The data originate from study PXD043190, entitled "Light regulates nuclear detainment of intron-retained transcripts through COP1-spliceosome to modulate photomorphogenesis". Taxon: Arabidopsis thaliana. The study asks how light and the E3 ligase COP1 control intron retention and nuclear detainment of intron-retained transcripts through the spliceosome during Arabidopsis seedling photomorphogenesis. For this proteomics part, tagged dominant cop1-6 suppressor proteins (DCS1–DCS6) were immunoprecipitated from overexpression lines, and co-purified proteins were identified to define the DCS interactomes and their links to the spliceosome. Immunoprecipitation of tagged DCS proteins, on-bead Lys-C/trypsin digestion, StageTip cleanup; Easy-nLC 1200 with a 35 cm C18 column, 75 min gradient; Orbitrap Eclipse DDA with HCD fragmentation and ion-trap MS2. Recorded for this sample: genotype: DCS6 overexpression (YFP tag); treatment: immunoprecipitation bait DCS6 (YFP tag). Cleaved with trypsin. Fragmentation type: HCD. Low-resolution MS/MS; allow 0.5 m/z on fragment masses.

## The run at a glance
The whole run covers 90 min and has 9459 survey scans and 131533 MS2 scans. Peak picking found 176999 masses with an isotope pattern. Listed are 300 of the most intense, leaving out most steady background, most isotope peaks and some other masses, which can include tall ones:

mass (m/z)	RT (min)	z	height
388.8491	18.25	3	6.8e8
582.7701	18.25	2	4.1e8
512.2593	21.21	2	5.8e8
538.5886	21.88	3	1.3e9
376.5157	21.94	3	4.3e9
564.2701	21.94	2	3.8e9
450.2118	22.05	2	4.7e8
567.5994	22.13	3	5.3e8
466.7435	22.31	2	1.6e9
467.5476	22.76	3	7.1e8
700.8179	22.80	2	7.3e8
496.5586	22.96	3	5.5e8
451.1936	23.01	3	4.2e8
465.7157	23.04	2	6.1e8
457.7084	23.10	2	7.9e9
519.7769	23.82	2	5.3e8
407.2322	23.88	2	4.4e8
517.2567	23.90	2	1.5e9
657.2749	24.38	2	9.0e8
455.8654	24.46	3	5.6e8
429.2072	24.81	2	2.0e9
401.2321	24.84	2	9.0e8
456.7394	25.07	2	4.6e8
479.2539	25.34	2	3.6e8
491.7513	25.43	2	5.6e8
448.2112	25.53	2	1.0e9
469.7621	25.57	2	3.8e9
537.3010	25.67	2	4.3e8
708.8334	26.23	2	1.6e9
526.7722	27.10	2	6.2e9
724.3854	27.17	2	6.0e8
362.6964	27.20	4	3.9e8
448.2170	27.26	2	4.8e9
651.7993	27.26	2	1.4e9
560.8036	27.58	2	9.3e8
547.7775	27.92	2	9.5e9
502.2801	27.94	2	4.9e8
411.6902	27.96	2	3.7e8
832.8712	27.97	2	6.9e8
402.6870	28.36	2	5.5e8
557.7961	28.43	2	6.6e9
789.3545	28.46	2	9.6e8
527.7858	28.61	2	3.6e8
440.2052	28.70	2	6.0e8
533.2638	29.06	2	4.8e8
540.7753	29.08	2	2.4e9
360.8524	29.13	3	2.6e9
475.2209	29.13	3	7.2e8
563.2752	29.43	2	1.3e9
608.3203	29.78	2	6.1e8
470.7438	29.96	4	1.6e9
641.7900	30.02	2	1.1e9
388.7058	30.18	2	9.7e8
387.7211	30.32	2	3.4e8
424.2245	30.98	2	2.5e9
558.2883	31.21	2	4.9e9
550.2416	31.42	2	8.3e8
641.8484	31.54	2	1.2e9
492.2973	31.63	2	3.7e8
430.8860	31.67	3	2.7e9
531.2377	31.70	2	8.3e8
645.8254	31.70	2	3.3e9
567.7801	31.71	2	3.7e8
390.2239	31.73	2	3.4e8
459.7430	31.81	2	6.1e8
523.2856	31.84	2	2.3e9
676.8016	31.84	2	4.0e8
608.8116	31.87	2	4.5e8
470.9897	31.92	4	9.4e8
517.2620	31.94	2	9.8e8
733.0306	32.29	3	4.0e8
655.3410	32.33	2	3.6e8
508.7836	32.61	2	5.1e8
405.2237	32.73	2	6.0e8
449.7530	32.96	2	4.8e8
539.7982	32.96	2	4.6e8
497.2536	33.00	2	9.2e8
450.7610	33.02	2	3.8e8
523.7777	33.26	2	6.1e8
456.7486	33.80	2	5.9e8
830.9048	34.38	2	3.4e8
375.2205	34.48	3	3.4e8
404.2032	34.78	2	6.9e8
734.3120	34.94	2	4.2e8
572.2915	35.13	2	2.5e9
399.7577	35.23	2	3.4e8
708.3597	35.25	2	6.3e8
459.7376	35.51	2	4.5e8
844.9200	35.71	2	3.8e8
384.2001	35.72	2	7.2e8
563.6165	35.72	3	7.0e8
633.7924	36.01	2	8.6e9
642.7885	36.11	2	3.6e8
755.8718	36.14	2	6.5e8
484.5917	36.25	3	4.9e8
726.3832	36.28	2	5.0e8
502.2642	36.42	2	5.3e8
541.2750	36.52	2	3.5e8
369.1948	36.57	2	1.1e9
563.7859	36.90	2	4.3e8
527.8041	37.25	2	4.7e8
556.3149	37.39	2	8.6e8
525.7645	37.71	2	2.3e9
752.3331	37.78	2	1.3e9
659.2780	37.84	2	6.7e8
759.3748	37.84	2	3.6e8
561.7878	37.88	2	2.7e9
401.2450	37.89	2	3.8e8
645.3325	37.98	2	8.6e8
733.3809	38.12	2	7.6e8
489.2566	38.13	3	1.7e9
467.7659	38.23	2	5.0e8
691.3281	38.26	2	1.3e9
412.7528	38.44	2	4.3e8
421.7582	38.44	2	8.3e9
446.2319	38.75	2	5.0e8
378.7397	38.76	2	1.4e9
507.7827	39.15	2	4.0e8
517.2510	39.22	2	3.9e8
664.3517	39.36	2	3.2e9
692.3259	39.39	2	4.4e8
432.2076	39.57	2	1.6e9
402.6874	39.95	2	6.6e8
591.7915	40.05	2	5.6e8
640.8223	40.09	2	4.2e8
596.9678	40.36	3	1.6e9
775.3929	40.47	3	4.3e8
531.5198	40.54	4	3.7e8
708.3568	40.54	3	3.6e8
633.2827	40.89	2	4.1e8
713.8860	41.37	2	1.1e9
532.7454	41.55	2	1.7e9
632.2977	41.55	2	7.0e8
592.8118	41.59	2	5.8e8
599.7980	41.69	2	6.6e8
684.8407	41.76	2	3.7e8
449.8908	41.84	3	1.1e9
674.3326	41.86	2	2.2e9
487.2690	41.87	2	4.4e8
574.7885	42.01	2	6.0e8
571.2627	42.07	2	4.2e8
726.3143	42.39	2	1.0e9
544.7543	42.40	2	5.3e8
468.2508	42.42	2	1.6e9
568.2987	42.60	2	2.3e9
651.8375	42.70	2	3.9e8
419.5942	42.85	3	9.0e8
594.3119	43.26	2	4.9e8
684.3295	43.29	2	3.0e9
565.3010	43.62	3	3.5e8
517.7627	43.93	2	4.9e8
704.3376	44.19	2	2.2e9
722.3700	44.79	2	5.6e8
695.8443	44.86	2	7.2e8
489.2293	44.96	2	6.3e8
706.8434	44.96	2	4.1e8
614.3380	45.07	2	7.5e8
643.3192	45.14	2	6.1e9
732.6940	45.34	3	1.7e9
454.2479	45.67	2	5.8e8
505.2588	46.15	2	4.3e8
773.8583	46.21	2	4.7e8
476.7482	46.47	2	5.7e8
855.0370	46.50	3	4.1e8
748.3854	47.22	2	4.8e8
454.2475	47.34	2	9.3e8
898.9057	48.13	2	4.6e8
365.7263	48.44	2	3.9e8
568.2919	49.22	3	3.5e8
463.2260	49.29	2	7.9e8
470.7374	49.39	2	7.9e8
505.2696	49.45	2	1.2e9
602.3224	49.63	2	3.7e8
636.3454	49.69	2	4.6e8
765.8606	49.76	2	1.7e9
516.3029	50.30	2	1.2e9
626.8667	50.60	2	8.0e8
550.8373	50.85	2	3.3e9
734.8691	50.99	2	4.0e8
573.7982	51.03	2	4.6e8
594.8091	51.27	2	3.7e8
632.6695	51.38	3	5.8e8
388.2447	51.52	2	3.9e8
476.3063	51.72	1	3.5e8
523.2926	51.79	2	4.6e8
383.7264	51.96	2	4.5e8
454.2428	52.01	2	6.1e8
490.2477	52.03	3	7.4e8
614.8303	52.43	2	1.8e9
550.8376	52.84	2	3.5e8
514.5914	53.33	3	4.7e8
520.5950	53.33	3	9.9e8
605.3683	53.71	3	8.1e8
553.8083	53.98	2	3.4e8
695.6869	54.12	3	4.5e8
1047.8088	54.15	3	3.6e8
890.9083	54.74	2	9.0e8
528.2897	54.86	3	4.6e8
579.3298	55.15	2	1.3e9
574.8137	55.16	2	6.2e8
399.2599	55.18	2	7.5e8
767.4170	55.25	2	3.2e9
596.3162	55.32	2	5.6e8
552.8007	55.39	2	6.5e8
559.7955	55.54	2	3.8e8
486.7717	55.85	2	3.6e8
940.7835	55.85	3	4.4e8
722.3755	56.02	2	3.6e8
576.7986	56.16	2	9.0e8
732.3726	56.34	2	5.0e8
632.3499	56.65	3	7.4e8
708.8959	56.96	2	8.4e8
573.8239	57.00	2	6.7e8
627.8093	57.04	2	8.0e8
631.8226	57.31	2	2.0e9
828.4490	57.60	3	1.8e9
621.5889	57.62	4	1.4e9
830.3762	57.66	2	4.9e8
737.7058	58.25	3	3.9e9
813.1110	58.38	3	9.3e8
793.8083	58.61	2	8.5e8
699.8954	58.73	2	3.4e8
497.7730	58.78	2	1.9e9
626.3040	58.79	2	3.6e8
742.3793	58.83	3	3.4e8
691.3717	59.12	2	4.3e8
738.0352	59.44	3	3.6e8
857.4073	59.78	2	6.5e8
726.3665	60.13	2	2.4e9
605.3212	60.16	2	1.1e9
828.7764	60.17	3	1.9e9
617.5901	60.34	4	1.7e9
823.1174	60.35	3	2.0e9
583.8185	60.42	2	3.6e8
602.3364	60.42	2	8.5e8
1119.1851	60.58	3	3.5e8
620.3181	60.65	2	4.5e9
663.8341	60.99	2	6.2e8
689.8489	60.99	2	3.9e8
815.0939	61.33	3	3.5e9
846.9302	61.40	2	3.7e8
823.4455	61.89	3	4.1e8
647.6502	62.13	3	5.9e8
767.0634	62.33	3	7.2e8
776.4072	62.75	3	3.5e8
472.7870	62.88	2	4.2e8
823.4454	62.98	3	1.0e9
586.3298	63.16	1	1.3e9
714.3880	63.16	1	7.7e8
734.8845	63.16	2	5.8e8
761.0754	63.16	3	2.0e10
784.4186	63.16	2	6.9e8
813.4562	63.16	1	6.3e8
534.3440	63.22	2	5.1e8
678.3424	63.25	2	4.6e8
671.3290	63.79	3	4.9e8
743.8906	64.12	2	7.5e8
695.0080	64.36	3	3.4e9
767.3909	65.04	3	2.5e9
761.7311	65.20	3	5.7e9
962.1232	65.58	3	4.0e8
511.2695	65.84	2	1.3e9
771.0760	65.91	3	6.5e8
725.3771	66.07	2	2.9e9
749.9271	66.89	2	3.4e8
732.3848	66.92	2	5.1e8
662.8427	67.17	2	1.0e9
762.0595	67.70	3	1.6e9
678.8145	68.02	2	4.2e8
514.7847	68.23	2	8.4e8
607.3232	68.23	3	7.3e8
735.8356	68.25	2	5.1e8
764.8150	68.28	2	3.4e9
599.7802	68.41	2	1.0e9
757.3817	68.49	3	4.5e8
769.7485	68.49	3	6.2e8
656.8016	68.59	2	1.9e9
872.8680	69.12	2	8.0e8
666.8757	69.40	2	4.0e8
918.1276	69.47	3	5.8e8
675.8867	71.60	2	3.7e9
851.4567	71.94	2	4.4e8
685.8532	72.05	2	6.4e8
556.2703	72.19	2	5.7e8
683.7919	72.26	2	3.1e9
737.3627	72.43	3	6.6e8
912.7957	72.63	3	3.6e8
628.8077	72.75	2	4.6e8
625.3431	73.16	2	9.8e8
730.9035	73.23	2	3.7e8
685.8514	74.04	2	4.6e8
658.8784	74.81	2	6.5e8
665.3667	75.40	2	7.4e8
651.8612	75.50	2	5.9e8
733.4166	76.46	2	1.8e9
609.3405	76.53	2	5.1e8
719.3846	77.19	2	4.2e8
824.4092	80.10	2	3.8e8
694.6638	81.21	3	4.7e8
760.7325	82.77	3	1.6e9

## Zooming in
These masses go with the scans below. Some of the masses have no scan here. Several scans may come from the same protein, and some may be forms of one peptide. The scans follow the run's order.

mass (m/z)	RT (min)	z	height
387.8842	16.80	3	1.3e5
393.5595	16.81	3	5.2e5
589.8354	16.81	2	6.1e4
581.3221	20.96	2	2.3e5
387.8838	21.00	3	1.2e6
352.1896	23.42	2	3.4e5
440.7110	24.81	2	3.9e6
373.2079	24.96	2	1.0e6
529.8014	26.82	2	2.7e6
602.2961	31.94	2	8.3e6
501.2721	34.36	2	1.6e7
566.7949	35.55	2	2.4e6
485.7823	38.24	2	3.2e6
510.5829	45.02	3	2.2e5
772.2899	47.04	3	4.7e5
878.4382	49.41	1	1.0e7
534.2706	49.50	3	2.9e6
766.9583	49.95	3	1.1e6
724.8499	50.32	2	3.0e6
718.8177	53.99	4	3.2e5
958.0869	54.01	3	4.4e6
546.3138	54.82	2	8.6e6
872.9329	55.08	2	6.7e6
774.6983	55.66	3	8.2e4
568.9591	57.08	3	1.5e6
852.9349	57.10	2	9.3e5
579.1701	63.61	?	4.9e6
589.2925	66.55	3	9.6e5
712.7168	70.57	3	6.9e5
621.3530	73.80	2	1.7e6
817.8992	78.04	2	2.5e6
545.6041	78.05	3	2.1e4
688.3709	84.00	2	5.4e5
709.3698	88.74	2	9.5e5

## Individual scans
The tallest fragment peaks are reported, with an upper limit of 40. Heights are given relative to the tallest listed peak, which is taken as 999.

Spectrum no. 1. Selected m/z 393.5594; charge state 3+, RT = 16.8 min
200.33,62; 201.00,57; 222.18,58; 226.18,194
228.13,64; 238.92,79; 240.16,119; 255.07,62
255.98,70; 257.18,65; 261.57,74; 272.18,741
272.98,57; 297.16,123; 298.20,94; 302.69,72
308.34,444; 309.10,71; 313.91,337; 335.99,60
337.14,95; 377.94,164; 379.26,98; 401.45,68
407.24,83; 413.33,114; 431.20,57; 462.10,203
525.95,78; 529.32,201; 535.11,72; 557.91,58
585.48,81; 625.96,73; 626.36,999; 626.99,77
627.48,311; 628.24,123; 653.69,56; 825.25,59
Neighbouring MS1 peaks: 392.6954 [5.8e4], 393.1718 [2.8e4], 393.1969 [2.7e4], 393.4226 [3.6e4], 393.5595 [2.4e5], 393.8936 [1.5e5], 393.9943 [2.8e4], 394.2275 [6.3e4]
Assignment: QGAPAKPKEPR - near certain, 99%
Protein: ISWI chromatin-remodeling complex ATPase CHR11 (CHR11, Q8RWY3) (or a close relative)
Fragment annotation:
* 240.16 = b3-NH3
* 255.07 = y2-NH3
* 272.18 = y2
* 308.34 = y8+++
* 313.91 = y5++
* 337.14 = b4-NH3
* 377.94 = y6++
* 407.24 = b5-H2O
* 413.33 = y7++
* 462.10 = y8++
* 525.95 = y10++
* 529.32 = y4
* 626.36 = y5

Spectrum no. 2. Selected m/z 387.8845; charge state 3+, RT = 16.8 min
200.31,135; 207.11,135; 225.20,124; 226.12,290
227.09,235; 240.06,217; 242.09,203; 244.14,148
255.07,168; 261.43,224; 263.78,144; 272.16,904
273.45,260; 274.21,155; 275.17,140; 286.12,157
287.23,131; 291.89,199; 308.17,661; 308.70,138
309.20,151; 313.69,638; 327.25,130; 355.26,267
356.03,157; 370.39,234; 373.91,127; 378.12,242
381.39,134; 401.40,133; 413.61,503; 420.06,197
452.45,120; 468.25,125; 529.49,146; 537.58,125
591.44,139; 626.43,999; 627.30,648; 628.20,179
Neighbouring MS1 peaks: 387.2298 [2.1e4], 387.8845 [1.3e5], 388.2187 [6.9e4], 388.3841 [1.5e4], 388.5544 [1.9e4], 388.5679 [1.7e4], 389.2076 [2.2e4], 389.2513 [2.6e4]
Relative to scan 1, this peptide measures about 17.02 Da lighter. Recurring here: that scan's y2, y4, y5, y5++ and y7++.
Assignment: [-17.0265]-QGAPAKPKEPR - near certain, 98%
Protein: ISWI chromatin-remodeling complex ATPase CHR11 (CHR11, Q8RWY3) (or a close relative)
Fragment annotation:
* 240.06 = b3
* 272.16 = y2
* 308.17 = y8+++ or b7-H2O++
* 313.69 = y5++
* 381.39 = b8++
* 401.40 = y3
* 413.61 = y7++
* 529.49 = y4
* 626.43 = y5

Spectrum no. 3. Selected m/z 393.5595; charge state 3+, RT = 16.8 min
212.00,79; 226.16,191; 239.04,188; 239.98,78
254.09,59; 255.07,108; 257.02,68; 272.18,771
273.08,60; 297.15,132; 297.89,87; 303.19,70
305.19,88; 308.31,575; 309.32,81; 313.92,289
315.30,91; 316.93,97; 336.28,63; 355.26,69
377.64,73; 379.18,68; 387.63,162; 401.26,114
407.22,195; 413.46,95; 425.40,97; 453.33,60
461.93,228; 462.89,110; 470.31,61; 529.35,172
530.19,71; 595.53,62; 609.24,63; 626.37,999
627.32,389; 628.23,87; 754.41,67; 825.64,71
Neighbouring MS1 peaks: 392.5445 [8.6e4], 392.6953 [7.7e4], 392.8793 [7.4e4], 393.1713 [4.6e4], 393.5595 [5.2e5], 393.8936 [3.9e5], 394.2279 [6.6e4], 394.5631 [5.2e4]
Same precursor as scan 1 and at about the same time. Recurring here: that scan's y2, y4, y5, y5++, y6++, y7++, y8++ and y8+++.
Assignment: QGAPAKPKEPR - near certain, 99%
Protein: ISWI chromatin-remodeling complex ATPase CHR11 (CHR11, Q8RWY3) (or a close relative)
Fragment annotation:
* 257.02 = b3
* 272.18 = y2
* 308.31 = y8+++
* 313.92 = y5++
* 316.93 = b7-H2O++
* 336.28 = b4-H2O
* 377.64 = y6++
* 387.63 = precursor-H2O+++
* 401.26 = y3
* 407.22 = b5-H2O
* 413.46 = y7++
* 461.93 = y8++
* 529.35 = y4
* 530.19 = y4 iso1
* 626.37 = y5
* 627.32 = y5 iso1
* 754.41 = y6
* 825.64 = y7

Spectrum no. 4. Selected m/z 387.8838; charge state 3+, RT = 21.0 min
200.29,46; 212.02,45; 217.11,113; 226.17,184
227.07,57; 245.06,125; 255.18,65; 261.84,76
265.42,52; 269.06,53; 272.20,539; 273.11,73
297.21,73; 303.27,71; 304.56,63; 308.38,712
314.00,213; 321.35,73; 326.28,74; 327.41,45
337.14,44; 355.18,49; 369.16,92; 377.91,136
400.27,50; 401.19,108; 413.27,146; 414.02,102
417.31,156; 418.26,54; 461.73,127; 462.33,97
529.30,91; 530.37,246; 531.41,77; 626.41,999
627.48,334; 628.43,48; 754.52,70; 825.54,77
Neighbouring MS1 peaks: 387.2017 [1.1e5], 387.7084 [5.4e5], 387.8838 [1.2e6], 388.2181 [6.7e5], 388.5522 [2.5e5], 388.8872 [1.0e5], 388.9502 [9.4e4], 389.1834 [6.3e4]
Same precursor as scan 2, but 4 min later. Shared peaks include that scan's y2, y3, y4, y5, y5++ and y7++.
Assignment: [-17.0265]-QGAPAKPKEPR - near certain, 99%
Protein: ISWI chromatin-remodeling complex ATPase CHR11 (CHR11, Q8RWY3) (or a close relative)
Fragment annotation:
* 255.18 = y2-NH3
* 272.20 = y2
* 308.38 = y8+++ or b7-H2O++
* 314.00 = y5++
* 337.14 = b4
* 377.91 = y6++
* 401.19 = y3
* 413.27 = y7++
* 461.73 = y8++
* 529.30 = y4
* 626.41 = y5
* 627.48 = y5 iso1
* 754.52 = y6
* 825.54 = y7

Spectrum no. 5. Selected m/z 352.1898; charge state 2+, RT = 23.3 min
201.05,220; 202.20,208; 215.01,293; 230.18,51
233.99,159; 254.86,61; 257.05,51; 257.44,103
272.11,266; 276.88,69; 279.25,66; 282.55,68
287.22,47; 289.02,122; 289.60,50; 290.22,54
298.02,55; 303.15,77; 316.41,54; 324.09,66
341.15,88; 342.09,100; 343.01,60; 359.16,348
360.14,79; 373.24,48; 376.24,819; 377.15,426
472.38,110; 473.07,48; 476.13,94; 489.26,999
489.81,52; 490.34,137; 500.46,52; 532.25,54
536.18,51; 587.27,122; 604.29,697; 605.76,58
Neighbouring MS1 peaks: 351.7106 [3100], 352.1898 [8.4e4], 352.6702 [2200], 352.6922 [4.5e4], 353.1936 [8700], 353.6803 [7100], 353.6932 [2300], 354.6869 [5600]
Assignment: VDISGGR - near certain, 99%
Protein: Small ribosomal subunit protein eS7z (RPS7A, Q9C514)
Fragment annotation:
* 215.01 = b2
* 272.11 = y3-NH3
* 289.02 = y3
* 376.24 = y4
* 472.38 = b5 or y5-NH3
* 489.26 = y5
* 587.27 = y6-NH3
* 604.29 = y6

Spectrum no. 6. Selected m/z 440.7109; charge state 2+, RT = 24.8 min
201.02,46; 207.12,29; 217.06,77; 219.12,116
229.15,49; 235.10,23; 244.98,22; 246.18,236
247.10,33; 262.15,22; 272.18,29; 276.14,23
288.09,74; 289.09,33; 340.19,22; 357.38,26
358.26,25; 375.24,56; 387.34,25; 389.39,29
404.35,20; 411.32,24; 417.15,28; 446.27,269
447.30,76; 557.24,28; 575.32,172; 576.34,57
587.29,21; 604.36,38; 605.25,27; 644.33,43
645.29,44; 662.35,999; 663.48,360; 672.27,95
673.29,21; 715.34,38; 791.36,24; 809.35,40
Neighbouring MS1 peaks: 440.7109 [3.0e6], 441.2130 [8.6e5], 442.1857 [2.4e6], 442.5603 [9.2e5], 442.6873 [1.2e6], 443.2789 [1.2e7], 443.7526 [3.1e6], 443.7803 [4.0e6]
Assignment: AFSEAEAR - near certain, 99%
Protein: Myosin-17 (XI-K, F4K5J1)
Fragment annotation:
* 219.12 = b2
* 229.15 = y2-NH3
* 246.18 = y2
* 375.24 = y3
* 417.15 = b4-H2O
* 446.27 = y4
* 447.30 = y4 iso1
* 557.24 = y5-H2O
* 575.32 = y5
* 576.34 = y5 iso1
* 644.33 = y6-H2O
* 645.29 = y6-NH3
* 662.35 = y6
* 663.48 = y6 iso1
* 791.36 = y7-H2O
* 809.35 = y7

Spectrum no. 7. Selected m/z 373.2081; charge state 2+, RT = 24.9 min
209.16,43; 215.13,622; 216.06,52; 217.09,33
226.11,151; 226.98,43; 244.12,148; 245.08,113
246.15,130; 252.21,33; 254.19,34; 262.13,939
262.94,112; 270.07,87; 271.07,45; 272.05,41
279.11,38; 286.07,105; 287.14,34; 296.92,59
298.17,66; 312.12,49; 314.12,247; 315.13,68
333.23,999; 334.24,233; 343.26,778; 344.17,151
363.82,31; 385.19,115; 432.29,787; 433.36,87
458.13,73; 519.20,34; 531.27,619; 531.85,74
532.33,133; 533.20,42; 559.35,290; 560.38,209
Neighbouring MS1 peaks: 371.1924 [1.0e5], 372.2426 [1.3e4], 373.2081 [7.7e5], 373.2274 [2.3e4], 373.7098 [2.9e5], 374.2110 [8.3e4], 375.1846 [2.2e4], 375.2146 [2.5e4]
Assignment: DVVVADK - very likely, 95%
Protein: Phosphoglycerate kinase 1, chloroplastic (PGK1, Q9LD57)
Fragment annotation:
* 215.13 = b2
* 244.12 = y2-H2O
* 262.13 = y2
* 314.12 = b3
* 333.23 = y3
* 432.29 = y4
* 433.36 = y4 iso1
* 531.27 = y5

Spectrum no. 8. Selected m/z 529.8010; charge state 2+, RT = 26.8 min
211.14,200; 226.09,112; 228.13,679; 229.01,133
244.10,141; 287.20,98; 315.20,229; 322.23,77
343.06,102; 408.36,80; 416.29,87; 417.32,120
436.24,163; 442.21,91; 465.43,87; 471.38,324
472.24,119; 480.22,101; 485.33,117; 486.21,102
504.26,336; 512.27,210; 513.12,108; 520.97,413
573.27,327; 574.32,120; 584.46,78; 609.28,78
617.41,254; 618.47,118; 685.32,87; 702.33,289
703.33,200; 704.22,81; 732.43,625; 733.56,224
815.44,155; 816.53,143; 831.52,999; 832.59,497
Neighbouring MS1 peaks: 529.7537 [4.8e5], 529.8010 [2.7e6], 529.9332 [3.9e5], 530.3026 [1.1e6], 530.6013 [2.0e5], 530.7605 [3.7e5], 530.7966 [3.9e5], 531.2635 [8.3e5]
Assignment: VQVDISGGRK - near certain, 99%
Protein: Small ribosomal subunit protein eS7z (RPS7A, Q9C514)
Fragment annotation:
* 211.14 = b2-NH3
* 228.13 = b2
* 416.29 = y8++
* 417.32 = y4
* 442.21 = b4
* 504.26 = y5
* 520.97 = precursor-H2O++
* 617.41 = y6
* 618.47 = y6 iso1
* 732.43 = y7
* 733.56 = y7 iso1
* 831.52 = y8
* 832.59 = y8 iso1

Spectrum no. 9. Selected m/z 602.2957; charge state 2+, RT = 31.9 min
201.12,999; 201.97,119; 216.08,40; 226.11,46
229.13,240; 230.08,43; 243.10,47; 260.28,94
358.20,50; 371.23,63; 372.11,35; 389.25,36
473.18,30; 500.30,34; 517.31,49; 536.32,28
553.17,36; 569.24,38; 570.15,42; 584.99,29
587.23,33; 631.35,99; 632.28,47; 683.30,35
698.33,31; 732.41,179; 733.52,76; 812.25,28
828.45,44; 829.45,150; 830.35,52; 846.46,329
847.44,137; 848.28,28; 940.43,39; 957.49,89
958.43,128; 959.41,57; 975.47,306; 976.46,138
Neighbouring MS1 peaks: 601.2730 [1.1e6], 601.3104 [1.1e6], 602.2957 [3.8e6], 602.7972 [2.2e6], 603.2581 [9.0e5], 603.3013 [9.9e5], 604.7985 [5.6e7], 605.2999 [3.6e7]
Assignment: DLENTNQELK - near certain, 99%
Protein: Small ribosomal subunit protein eS7z (RPS7A, Q9C514) (or a close relative)
Fragment annotation:
* 201.12 = a2
* 229.13 = b2
* 243.10 = y2-NH3
* 260.28 = y2
* 358.20 = b3
* 371.23 = y3-H2O
* 389.25 = y3
* 500.30 = y4-NH3
* 517.31 = y4
* 631.35 = y5
* 632.28 = y5 iso1
* 732.41 = y6
* 733.52 = y6 iso1
* 828.45 = y7-H2O
* 829.45 = y7-NH3
* 830.35 = y7-NH3 iso1
* 846.46 = y7
* 847.44 = y7 iso1
* 957.49 = y8-H2O
* 958.43 = y8-NH3
* 959.41 = y8-NH3 iso1
* 975.47 = y8
* 976.46 = y8 iso1

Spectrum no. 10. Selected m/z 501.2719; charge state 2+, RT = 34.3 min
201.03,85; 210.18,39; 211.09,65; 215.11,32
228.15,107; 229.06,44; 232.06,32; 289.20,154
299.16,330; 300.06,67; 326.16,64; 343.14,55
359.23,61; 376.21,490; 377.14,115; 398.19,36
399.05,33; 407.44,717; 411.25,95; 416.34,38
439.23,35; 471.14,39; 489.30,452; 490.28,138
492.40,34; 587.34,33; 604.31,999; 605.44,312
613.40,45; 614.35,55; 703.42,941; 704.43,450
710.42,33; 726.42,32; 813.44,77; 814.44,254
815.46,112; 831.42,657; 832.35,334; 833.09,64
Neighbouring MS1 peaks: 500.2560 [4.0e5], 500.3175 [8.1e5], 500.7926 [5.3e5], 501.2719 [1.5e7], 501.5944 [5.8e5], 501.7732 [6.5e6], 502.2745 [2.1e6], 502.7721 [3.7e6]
Relative to scan 5, the neutral mass is about 298.16 Da heavier. Shared peaks include that scan's y3, y4, y5 and y6.
Assignment: AVQVDISGGR - near certain, 99%
Protein: Small ribosomal subunit protein eS7z (RPS7A, Q9C514)
Fragment annotation:
* 215.11 = y2-NH3
* 232.06 = y2
* 289.20 = y3
* 299.16 = b3
* 359.23 = y4-NH3
* 376.21 = y4
* 377.14 = y4 iso1
* 398.19 = b4
* 416.34 = y8++
* 489.30 = y5
* 490.28 = y5 iso1
* 492.40 = precursor-H2O++
* 587.34 = y6-NH3
* 604.31 = y6
* 605.44 = y6 iso1
* 703.42 = y7
* 704.43 = y7 iso1
* 813.44 = y8-H2O
* 814.44 = y8-NH3
* 815.46 = y8-NH3 iso1
* 831.42 = y8
* 832.35 = y8 iso1

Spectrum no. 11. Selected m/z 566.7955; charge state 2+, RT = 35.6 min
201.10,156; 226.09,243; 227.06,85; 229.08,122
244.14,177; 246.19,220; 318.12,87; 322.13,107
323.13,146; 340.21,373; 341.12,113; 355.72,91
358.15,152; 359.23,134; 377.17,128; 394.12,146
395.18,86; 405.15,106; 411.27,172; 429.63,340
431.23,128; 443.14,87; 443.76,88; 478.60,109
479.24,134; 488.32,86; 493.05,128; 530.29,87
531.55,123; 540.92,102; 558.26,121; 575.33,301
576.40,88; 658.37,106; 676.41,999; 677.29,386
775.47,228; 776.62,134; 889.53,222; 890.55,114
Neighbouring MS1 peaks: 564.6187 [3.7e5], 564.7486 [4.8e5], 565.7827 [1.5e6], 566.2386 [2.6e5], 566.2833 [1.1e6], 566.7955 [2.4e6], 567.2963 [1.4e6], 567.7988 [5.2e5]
Assignment: ENNVTSEIVK - near certain, 99%
Protein: Valine--tRNA ligase, mitochondrial 1 (TWN2, P93736)
Fragment annotation:
* 226.09 = b2-H2O
* 244.14 = b2
* 246.19 = y2
* 340.21 = b3-H2O
* 358.15 = b3
* 359.23 = y3
* 488.32 = y4
* 530.29 = a5
* 575.33 = y5
* 576.40 = y5 iso1
* 658.37 = y6-H2O
* 676.41 = y6
* 677.29 = y6 iso1
* 775.47 = y7
* 776.62 = y7 iso1
* 889.53 = y8
* 890.55 = y8 iso1

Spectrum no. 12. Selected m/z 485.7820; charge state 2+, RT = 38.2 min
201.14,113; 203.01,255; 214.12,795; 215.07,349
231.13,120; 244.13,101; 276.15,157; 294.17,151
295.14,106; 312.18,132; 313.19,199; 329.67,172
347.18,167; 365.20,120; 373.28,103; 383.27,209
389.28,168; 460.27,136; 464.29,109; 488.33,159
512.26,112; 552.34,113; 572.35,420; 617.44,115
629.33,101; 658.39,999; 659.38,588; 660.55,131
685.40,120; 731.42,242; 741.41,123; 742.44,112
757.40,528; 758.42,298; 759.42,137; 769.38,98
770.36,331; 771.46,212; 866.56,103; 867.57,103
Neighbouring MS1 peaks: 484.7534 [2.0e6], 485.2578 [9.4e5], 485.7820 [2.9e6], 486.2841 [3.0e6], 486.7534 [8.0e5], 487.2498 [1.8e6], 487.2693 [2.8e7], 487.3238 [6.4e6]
Assignment: NVVPTIAEK - near certain, 99%
Protein: Probable methyltransferase PMT2 (At1g26850, B9DFI7)
Fragment annotation:
* 214.12 = b2
* 276.15 = y2
* 313.19 = b3
* 329.67 = y6++
* 347.18 = y3
* 460.27 = y4
* 658.39 = y6
* 757.40 = y7
* 758.42 = y7 iso1

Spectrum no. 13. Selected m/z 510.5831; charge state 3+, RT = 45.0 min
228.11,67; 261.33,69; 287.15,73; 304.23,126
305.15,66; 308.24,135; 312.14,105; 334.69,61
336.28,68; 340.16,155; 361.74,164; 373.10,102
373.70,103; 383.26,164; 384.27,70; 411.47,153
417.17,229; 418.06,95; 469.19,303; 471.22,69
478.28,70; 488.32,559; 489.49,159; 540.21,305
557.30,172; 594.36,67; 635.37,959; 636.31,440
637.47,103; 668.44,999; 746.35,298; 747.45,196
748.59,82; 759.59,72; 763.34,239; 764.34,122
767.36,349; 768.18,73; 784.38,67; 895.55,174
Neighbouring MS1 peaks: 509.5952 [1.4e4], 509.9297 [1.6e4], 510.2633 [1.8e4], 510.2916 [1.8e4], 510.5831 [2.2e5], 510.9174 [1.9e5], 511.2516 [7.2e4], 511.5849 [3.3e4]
Assignment: DSHEAQVQFALER - near certain, 99%
Protein: Probable methyltransferase PMT2 (At1g26850, B9DFI7)
Fragment annotation:
* 287.15 = y2-NH3
* 304.23 = y2
* 312.14 = a3
* 334.69 = b6++
* 340.16 = b3
* 373.70 = y6-NH3++ or y6-H2O++
* 417.17 = y3
* 469.19 = b4
* 471.22 = y4-NH3
* 488.32 = y4
* 489.49 = y4 iso1
* 540.21 = b5
* 557.30 = b10++
* 635.37 = y5
* 636.31 = y5 iso1
* 763.34 = y6
* 764.34 = y6 iso1
* 767.36 = b7
* 768.18 = b7 iso1
* 895.55 = b8

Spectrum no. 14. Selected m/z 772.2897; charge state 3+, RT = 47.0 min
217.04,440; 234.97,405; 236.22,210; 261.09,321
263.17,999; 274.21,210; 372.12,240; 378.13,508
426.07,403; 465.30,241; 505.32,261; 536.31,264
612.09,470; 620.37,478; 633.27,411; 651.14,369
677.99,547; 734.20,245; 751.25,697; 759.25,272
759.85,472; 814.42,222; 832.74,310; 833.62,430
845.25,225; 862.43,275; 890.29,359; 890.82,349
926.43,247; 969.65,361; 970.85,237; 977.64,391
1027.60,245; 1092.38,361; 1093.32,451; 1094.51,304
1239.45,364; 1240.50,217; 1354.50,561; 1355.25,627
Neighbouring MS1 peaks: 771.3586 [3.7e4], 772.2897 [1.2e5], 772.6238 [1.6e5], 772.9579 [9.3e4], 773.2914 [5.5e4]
Assignment: M[+15.9949]DDSADFYDFDDDNKDENK - near certain, 99%
Protein: ISWI chromatin-remodeling complex ATPase CHR11 (CHR11, Q8RWY3)
Fragment annotation:
* 234.97 = a2
* 261.09 = y2
* 263.17 = b2
* 372.12 = y3-H2O
* 378.13 = b3
* 505.32 = y4
* 536.31 = b5
* 612.09 = b10++
* 620.37 = y10++
* 633.27 = y5
* 651.14 = b6
* 677.99 = y11++
* 759.25 = y12++
* 832.74 = y13++ or b14-H2O++
* 845.25 = y7-NH3
* 862.43 = y7
* 890.29 = y14++
* 969.65 = y16++
* 1092.38 = y9
* 1239.45 = y10
* 1240.50 = y10 iso1
* 1354.50 = y11

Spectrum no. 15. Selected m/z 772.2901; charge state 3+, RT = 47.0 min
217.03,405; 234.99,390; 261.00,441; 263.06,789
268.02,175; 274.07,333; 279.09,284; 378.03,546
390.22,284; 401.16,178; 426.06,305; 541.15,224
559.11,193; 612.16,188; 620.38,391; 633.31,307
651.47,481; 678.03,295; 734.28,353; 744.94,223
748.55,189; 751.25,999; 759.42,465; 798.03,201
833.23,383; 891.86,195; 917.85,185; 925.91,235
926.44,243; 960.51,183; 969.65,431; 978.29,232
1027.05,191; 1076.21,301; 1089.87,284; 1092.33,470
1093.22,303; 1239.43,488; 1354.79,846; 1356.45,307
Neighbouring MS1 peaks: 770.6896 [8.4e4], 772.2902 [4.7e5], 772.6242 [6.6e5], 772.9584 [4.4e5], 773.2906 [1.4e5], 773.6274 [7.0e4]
Same precursor as scan 14 and at about the same time. Shared peaks include scan 14's y2, y5, y9, y10, y10++, y11++, y12++ and y16++.
Assignment: M[+15.9949]DDSADFYDFDDDNKDENK - near certain, 99%
Protein: ISWI chromatin-remodeling complex ATPase CHR11 (CHR11, Q8RWY3)
Fragment annotation:
* 234.99 = a2
* 261.00 = y2
* 263.06 = b2
* 378.03 = b3
* 390.22 = y3
* 612.16 = b10++
* 620.38 = y10++
* 633.31 = y5
* 678.03 = y11++
* 759.42 = y12++
* 798.03 = b7
* 925.91 = y15++
* 960.51 = y16-H2O++ or y8-NH3
* 969.65 = y16++
* 1027.05 = y17++
* 1076.21 = b9
* 1092.33 = y9
* 1093.22 = y9 iso1
* 1239.43 = y10

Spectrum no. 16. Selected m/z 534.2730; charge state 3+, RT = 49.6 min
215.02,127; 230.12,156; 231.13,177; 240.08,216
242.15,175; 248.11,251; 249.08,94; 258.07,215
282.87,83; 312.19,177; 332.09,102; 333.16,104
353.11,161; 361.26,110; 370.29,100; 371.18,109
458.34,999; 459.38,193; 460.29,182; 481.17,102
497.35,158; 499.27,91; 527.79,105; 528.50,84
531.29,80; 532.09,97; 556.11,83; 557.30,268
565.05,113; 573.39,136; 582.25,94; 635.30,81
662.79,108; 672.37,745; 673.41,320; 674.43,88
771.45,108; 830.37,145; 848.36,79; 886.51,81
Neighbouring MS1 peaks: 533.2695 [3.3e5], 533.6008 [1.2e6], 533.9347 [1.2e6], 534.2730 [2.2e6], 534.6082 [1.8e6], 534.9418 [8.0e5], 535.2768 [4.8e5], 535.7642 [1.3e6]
Assignment: EQLQTDDVDVPLTK - near certain, 99%
Protein: ATP synthase gamma chain 1, chloroplastic (ATPC1, Q01908)
Fragment annotation:
* 230.12 = a2 or y2-H2O
* 231.13 = y2-NH3
* 240.08 = b2-H2O
* 248.11 = y2
* 258.07 = b2
* 361.26 = y3
* 371.18 = b3
* 458.34 = y4
* 459.38 = y4 iso1
* 499.27 = b4
* 528.50 = precursor-H2O+++
* 557.30 = y5
* 582.25 = b5-H2O
* 672.37 = y6
* 673.41 = y6 iso1
* 771.45 = y7
* 830.37 = b7
* 886.51 = y8

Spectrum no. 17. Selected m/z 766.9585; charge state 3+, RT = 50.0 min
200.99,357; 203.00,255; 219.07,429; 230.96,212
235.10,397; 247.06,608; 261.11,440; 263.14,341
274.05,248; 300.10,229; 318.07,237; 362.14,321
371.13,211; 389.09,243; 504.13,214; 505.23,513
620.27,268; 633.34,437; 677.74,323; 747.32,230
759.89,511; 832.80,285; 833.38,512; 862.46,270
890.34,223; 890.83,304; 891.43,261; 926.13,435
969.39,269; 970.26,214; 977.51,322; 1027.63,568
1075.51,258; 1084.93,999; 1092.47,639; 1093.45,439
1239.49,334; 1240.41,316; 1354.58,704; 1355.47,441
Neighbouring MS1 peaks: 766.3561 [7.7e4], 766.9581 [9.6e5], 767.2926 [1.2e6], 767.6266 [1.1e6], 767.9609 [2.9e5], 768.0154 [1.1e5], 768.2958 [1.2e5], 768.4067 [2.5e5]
Against scan 14, the neutral mass is about 15.99 Da lighter. Recurring here: that scan's y5, y7, y9, y10, y10++, y11, y11++ and y16++. Moved by the same mass: that scan's b2 to 247.06, b3 to 362.14.
Assignment: MDDSADFYDFDDDNKDENK - near certain, 99%
Protein: ISWI chromatin-remodeling complex ATPase CHR11 (CHR11, Q8RWY3)
Fragment annotation:
* 219.07 = a2
* 247.06 = b2
* 261.11 = y2
* 318.07 = b6++
* 362.14 = b3
* 505.23 = y4
* 620.27 = y10++
* 633.34 = y5
* 677.74 = y11++
* 747.32 = y6
* 832.80 = y13++
* 862.46 = y7
* 890.83 = y14++
* 926.13 = y15++
* 969.39 = y16++
* 977.51 = y8
* 1075.51 = y18-H2O++ or y9-NH3
* 1092.47 = y9
* 1093.45 = y9 iso1
* 1239.49 = y10
* 1240.41 = y10 iso1
* 1354.58 = y11
* 1355.47 = y11 iso1

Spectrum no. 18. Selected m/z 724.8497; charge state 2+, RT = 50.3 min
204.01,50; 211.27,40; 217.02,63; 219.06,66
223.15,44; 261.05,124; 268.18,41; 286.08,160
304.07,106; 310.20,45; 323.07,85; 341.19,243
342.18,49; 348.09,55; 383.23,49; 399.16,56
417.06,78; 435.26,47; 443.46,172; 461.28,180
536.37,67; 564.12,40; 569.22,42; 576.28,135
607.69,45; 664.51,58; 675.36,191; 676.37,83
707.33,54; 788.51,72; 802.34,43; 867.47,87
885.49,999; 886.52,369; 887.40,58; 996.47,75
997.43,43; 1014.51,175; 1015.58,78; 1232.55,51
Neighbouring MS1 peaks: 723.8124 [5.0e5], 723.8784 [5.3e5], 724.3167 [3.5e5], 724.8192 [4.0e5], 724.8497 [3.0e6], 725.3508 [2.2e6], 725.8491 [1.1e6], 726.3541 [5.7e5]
Assignment: ESSMEPIVDGSLGK - near certain, 99%
Protein: Photolyase/cryptochrome alpha/beta domain-containing protein (C24_LOCUS19173, A0A5S9XVP4)
Fragment annotation:
* 204.01 = y2
* 217.02 = b2
* 286.08 = b3-H2O
* 304.07 = b3
* 417.06 = b4-H2O
* 435.26 = b4
* 443.46 = y9++
* 461.28 = y5
* 564.12 = b5
* 576.28 = y6
* 675.36 = y7
* 676.37 = y7 iso1
* 788.51 = y8
* 867.47 = y9-H2O
* 885.49 = y9
* 886.52 = y9 iso1
* 996.47 = y10-H2O
* 1014.51 = y10
* 1015.58 = y10 iso1
* 1232.55 = y12

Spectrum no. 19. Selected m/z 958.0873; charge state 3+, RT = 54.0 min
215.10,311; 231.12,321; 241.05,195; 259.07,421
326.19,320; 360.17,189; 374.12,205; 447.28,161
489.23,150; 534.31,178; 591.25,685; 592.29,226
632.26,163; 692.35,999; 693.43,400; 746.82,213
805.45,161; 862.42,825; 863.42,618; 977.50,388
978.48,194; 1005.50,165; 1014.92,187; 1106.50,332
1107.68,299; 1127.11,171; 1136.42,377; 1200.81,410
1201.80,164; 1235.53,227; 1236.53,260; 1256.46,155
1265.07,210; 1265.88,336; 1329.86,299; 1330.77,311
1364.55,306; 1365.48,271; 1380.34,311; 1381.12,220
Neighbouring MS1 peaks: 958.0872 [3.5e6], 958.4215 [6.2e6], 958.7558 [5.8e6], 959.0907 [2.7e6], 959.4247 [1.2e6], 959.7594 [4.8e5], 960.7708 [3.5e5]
Assignment: ITEEEEDEEYLKEEEDGLTGSGNTR - near certain, 99%
Protein: ISWI chromatin-remodeling complex ATPase CHR11 (CHR11, Q8RWY3)
Fragment annotation:
* 215.10 = b2
* 259.07 = y2-NH3
* 326.19 = b3-H2O
* 447.28 = y4
* 489.23 = y10++
* 534.31 = y5
* 591.25 = y6
* 592.29 = y6 iso1
* 692.35 = y7
* 693.43 = y7 iso1
* 746.82 = y14++
* 805.45 = y8
* 862.42 = y9
* 977.50 = y10
* 978.48 = y10 iso1
* 1106.50 = y11
* 1127.11 = y20-H2O++
* 1136.42 = y20++
* 1200.81 = y21++
* 1235.53 = y12
* 1256.46 = y22-NH3++ or y22-H2O++
* 1265.07 = y22++
* 1329.86 = y23++
* 1364.55 = y13
* 1365.48 = y13 iso1
* 1380.34 = y24++

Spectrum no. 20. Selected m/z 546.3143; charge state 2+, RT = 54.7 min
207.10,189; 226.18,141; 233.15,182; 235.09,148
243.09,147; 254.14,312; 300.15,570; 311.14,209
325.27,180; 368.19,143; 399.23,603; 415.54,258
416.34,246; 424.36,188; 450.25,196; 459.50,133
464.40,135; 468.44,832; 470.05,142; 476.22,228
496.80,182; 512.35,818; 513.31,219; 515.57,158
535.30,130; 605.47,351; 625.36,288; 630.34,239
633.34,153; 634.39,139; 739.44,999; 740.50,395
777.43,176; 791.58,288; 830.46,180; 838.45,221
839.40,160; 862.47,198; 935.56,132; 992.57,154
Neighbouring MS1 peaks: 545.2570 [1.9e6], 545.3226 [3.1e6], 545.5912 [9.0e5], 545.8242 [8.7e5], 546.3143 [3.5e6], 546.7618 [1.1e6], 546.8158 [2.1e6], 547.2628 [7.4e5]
Assignment: VGPVNIIVGSH - near certain, 99%
Protein: Myosin-17 (XI-K, F4K5J1)
Fragment annotation:
* 226.18 = a3
* 243.09 = y2
* 254.14 = b3
* 300.15 = y3
* 325.27 = a4
* 399.23 = y4
* 450.25 = b5-NH3
* 468.44 = y9++
* 496.80 = y10++
* 512.35 = y5
* 513.31 = y5 iso1
* 625.36 = y6
* 739.44 = y7
* 740.50 = y7 iso1
* 838.45 = y8
* 935.56 = y9
* 992.57 = y10

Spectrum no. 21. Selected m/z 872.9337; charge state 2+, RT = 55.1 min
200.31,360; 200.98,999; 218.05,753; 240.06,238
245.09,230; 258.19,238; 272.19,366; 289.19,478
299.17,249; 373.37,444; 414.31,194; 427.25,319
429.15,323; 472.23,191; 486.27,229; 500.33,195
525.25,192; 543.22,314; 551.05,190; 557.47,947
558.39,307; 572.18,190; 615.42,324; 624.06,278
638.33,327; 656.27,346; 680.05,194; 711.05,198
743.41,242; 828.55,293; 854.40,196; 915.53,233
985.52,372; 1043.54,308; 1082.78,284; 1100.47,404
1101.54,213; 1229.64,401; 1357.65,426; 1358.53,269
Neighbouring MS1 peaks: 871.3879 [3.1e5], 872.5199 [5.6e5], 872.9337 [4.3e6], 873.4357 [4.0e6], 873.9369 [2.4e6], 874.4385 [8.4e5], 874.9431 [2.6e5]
Assignment: EKGVELSELDEQVAQA - near certain, 99%
Protein: Small ribosomal subunit protein eS7z (RPS7A, Q9C514)
Fragment annotation:
* 218.05 = y2
* 240.06 = b2-H2O
* 258.19 = b2
* 289.19 = y3
* 414.31 = b4
* 525.25 = b5-H2O
* 543.22 = b5
* 551.05 = b10++
* 615.42 = b11++
* 638.33 = b6-H2O
* 656.27 = b6
* 743.41 = b7
* 828.55 = b15++
* 854.40 = b8-H2O
* 985.52 = b9
* 1100.47 = b10
* 1101.54 = b10 iso1
* 1229.64 = b11
* 1357.65 = b12
* 1358.53 = b12 iso1

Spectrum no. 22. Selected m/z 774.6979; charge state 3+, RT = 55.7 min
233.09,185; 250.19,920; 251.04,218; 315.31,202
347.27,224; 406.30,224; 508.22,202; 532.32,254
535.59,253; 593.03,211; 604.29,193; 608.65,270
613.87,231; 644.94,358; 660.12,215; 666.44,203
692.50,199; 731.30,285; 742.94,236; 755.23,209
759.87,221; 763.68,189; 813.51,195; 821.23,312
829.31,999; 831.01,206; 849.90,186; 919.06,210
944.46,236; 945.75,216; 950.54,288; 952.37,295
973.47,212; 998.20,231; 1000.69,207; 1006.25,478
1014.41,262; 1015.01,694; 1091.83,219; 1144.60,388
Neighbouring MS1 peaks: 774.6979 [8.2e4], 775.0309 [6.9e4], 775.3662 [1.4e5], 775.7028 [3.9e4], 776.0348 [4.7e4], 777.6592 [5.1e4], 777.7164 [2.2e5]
Assignment: NYQM[+15.9949]LFDHINSNPSLNAEAK - likely, 70%
Protein: Alpha-mannosidase 2 (GMII, Q9LFR0), if the peptide is right
Fragment annotation:
* 250.19 = a2
* 347.27 = y3
* 406.30 = b3
* 532.32 = y5
* 666.44 = b5
* 755.23 = y14++
* 813.51 = b6
* 829.31 = y8 or y15++
* 1144.60 = y11

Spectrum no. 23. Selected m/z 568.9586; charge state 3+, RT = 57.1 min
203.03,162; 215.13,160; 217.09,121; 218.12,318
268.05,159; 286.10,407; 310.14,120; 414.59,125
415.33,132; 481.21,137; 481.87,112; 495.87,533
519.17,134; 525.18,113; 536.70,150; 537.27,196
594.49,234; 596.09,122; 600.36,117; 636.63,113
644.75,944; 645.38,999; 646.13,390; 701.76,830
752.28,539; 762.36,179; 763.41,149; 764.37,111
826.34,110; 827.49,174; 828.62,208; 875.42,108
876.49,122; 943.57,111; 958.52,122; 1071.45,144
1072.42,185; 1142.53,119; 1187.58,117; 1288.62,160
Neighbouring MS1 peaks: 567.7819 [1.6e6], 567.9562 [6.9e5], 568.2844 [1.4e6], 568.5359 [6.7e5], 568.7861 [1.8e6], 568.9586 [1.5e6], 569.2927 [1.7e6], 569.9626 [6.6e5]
Assignment: DSTITDEDIDRIIAK - near certain, 99%
Protein: ISWI chromatin-remodeling complex ATPase CHR11 (CHR11, Q8RWY3) (or a close relative)
Fragment annotation:
* 203.03 = b2
* 218.12 = y2
* 286.10 = b3-H2O
* 414.59 = y7++
* 495.87 = b9++
* 537.27 = y9++
* 594.49 = y10++
* 600.36 = y5
* 644.75 = y11++
* 701.76 = y12++
* 752.28 = y13++
* 762.36 = b7
* 828.62 = y7
* 943.57 = y8
* 1072.42 = y9
* 1187.58 = y10
* 1288.62 = y11

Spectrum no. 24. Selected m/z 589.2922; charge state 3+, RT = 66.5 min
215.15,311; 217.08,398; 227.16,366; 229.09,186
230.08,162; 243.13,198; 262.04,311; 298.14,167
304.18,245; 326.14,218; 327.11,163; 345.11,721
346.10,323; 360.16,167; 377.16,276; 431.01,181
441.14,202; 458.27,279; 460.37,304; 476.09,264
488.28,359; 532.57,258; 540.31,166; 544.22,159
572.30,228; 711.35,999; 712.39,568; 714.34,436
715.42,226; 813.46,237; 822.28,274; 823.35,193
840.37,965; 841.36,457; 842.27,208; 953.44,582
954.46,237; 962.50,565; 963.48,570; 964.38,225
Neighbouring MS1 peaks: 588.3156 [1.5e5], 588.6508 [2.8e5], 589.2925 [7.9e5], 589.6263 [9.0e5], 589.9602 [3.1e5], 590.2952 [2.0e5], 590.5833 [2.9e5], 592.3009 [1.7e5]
Assignment: FGVLAPEVLEGNYDDK - near certain, 99%
Protein: Myosin-17 (XI-K, F4K5J1)
Fragment annotation:
* 262.04 = y2
* 304.18 = b3
* 360.16 = y3-NH3
* 377.16 = y3
* 488.28 = b5
* 540.31 = y4
* 711.35 = y6
* 712.39 = y6 iso1
* 714.34 = b7
* 715.42 = b7 iso1
* 813.46 = b8
* 822.28 = y7-H2O
* 840.37 = y7
* 841.36 = y7 iso1
* 953.44 = y8
* 954.46 = y8 iso1

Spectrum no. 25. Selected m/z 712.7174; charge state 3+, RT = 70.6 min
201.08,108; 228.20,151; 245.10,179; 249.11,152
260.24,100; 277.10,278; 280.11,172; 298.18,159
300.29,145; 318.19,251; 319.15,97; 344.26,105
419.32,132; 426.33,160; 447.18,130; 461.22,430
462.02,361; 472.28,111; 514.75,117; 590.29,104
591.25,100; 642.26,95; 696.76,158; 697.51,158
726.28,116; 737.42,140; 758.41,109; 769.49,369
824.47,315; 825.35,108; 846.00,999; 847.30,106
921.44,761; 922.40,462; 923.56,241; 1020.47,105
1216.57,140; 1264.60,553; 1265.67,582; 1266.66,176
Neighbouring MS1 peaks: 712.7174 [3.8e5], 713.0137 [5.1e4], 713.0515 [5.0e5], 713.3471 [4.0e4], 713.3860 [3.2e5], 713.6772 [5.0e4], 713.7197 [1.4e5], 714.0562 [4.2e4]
Assignment: GLFEPTVKPFVPSFSDQLK - near certain, 99%
Protein: Probable disease resistance protein At5g45510 (At5g45510, Q8VZC7)
Fragment annotation:
* 260.24 = y2
* 318.19 = b3
* 447.18 = b4
* 461.22 = y8++
* 590.29 = y5
* 696.76 = y12++
* 737.42 = y6
* 824.47 = y7
* 825.35 = y7 iso1
* 921.44 = y8
* 922.40 = y8 iso1
* 1020.47 = y9
* 1264.60 = y11

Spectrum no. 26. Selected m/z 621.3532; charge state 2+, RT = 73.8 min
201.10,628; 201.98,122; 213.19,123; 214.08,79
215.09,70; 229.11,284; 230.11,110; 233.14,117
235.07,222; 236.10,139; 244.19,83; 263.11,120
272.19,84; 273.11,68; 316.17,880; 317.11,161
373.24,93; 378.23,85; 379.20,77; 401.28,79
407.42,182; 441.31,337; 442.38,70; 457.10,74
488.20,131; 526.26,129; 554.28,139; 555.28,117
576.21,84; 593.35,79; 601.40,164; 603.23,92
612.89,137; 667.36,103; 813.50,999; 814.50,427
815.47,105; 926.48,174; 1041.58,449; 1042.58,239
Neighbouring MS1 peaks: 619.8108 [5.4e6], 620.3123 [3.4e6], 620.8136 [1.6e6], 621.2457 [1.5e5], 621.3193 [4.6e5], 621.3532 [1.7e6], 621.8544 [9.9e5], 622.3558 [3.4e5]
Assignment: SLDLPDIDILK - near certain, 99%
Protein: Probable pre-mRNA-splicing factor ATP-dependent RNA helicase DEAH4 (At1g27900, Q93Y16)
Fragment annotation:
* 201.10 = b2
* 316.17 = b3
* 373.24 = y3
* 401.28 = a4
* 407.42 = y7++
* 488.20 = y4
* 526.26 = b5
* 601.40 = y5
* 813.50 = y7
* 814.50 = y7 iso1
* 926.48 = y8
* 1041.58 = y9
* 1042.58 = y9 iso1

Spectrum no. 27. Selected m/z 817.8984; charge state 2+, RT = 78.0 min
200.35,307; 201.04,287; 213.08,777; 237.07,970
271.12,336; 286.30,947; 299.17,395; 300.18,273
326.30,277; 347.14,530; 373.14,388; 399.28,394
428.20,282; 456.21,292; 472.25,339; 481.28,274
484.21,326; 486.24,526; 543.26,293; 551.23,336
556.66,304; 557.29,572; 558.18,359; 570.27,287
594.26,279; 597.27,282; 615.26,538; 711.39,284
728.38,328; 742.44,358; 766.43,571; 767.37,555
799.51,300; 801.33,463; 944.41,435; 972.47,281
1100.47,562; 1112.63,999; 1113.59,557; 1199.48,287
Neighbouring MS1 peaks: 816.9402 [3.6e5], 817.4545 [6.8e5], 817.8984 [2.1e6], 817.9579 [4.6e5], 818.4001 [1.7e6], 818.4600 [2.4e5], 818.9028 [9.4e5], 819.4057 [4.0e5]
Assignment: GVELSELDEQVAQAF - near certain, 99%
Protein: Small ribosomal subunit protein eS7z (RPS7A, Q9C514)
Fragment annotation:
* 237.07 = y2
* 347.14 = y3-H2O
* 399.28 = b4
* 486.24 = b5
* 597.27 = b6-H2O
* 615.26 = b6
* 711.39 = b7-NH3
* 728.38 = b7
* 972.47 = b9
* 1100.47 = b10
* 1199.48 = b11

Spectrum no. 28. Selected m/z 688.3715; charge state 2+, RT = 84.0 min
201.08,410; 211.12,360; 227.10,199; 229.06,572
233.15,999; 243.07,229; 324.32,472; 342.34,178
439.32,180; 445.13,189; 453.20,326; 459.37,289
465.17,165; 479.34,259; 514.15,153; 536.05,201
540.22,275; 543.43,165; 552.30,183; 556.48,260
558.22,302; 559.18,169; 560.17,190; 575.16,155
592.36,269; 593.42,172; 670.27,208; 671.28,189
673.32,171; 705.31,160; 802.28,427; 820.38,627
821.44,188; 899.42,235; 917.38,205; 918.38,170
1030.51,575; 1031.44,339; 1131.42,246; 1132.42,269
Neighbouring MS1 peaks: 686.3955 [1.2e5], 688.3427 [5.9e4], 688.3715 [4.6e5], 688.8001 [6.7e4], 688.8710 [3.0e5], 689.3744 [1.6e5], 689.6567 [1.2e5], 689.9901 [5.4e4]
Assignment: EVIESFDPLIIT - near certain, 99%
Protein: Anamorsin homolog (At5g18400, Q8L7Z3)
Fragment annotation:
* 201.08 = a2
* 211.12 = b2-H2O
* 229.06 = b2
* 233.15 = y2
* 342.34 = b3
* 453.20 = b4-H2O
* 459.37 = y4
* 540.22 = b5-H2O
* 556.48 = y5
* 558.22 = b5
* 705.31 = b6
* 802.28 = b7-H2O
* 820.38 = b7
* 821.44 = b7 iso1
* 899.42 = b8-H2O
* 917.38 = b8
* 1030.51 = b9
* 1031.44 = b9 iso1

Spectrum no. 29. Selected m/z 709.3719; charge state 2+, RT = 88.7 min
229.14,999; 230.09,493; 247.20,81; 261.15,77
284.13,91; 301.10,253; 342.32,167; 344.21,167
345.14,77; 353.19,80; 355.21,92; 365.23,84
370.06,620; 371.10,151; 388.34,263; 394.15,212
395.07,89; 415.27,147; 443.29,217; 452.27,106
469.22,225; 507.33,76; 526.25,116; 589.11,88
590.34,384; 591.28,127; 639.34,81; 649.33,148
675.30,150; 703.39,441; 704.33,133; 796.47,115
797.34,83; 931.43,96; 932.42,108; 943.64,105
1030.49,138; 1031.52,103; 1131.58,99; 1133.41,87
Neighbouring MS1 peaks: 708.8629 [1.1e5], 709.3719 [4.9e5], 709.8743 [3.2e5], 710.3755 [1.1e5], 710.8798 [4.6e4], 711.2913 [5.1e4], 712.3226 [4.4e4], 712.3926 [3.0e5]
Assignment: NDASVPVFVM[+15.9949]LPL - very likely, 95%
Protein: Beta-amylase 3, chloroplastic (BAM3, O23553)
Fragment annotation:
* 229.14 = y2
* 284.13 = b3-NH3
* 301.10 = b3
* 342.32 = y3
* 370.06 = b4-H2O
* 469.22 = b5-H2O
* 931.43 = y8
* 1030.49 = y9
* 1031.52 = y9 iso1

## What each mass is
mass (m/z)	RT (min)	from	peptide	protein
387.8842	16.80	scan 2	[-17.0265]-QGAPAKPKEPR	CHR11 (or a close relative)
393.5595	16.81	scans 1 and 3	QGAPAKPKEPR	CHR11 (or a close relative)
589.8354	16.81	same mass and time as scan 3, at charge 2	QGAPAKPKEPR	CHR11 (or a close relative)
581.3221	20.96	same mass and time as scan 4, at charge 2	[-17.0265]-QGAPAKPKEPR	CHR11 (or a close relative)
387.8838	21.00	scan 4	[-17.0265]-QGAPAKPKEPR	CHR11 (or a close relative)
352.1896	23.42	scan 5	VDISGGR	RPS7A
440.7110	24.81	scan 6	AFSEAEAR	XI-K
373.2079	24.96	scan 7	DVVVADK	PGK1
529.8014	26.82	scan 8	VQVDISGGRK	RPS7A
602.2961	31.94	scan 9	DLENTNQELK	RPS7A (or a close relative)
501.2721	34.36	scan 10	AVQVDISGGR	RPS7A
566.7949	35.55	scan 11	ENNVTSEIVK	TWN2
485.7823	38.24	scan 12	NVVPTIAEK	At1g26850
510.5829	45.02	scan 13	DSHEAQVQFALER	At1g26850
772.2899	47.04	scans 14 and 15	M[+15.9949]DDSADFYDFDDDNKDENK	CHR11
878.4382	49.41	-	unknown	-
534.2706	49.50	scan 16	EQLQTDDVDVPLTK	ATPC1
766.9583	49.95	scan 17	MDDSADFYDFDDDNKDENK	CHR11
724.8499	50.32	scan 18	ESSMEPIVDGSLGK	Photolyase/cryptochrome alpha/beta domain-containing protein (A0A5S9XVP4)
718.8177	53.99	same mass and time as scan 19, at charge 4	ITEEEEDEEYLKEEEDGLTGSGNTR	CHR11
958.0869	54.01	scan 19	ITEEEEDEEYLKEEEDGLTGSGNTR	CHR11
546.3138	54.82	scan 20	VGPVNIIVGSH	XI-K
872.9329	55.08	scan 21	EKGVELSELDEQVAQA	RPS7A
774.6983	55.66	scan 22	NYQM[+15.9949]LFDHINSNPSLNAEAK (uncertain)	GMII, if the peptide is right
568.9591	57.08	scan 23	DSTITDEDIDRIIAK	CHR11 (or a close relative)
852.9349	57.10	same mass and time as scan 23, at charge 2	DSTITDEDIDRIIAK	CHR11 (or a close relative)
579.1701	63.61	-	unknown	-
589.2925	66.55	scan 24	FGVLAPEVLEGNYDDK	XI-K
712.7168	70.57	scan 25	GLFEPTVKPFVPSFSDQLK	At5g45510
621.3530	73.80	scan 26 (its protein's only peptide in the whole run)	SLDLPDIDILK	At1g27900 (rests on one peptide)
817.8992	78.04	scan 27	GVELSELDEQVAQAF	RPS7A
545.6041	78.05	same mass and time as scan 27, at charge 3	GVELSELDEQVAQAF	RPS7A
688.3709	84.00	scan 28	EVIESFDPLIIT	At5g18400
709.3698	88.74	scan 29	NDASVPVFVM[+15.9949]LPL	BAM3

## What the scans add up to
- Scans 1, 2, 3, 4, 14, 15, 17, 19 and 23: 4 peptides of ISWI chromatin-remodeling complex ATPase CHR11 (CHR11, Q8RWY3). These scans cover residues 153-177, 671-685, 709-727 and 762-772 of its 1056 residues. 2 of the peptides could also come from a close relative.
- Scans 5, 8, 9, 10, 21 and 27: 6 peptides of Small ribosomal subunit protein eS7z (RPS7A, Q9C514). These scans cover residues 11-27, 29-38 and 49-59 of its 191 residues. 1 of the peptides could also come from a close relative.
- Scans 6, 20 and 24: 3 peptides of Myosin-17 (XI-K, F4K5J1). These scans cover residues 2-12, 680-695 and 1002-1009 of its 1531 residues.
- Scans 12 and 13: 2 peptides of Probable methyltransferase PMT2 (At1g26850, B9DFI7). These scans cover residues 239-251 and 490-498 of its 616 residues.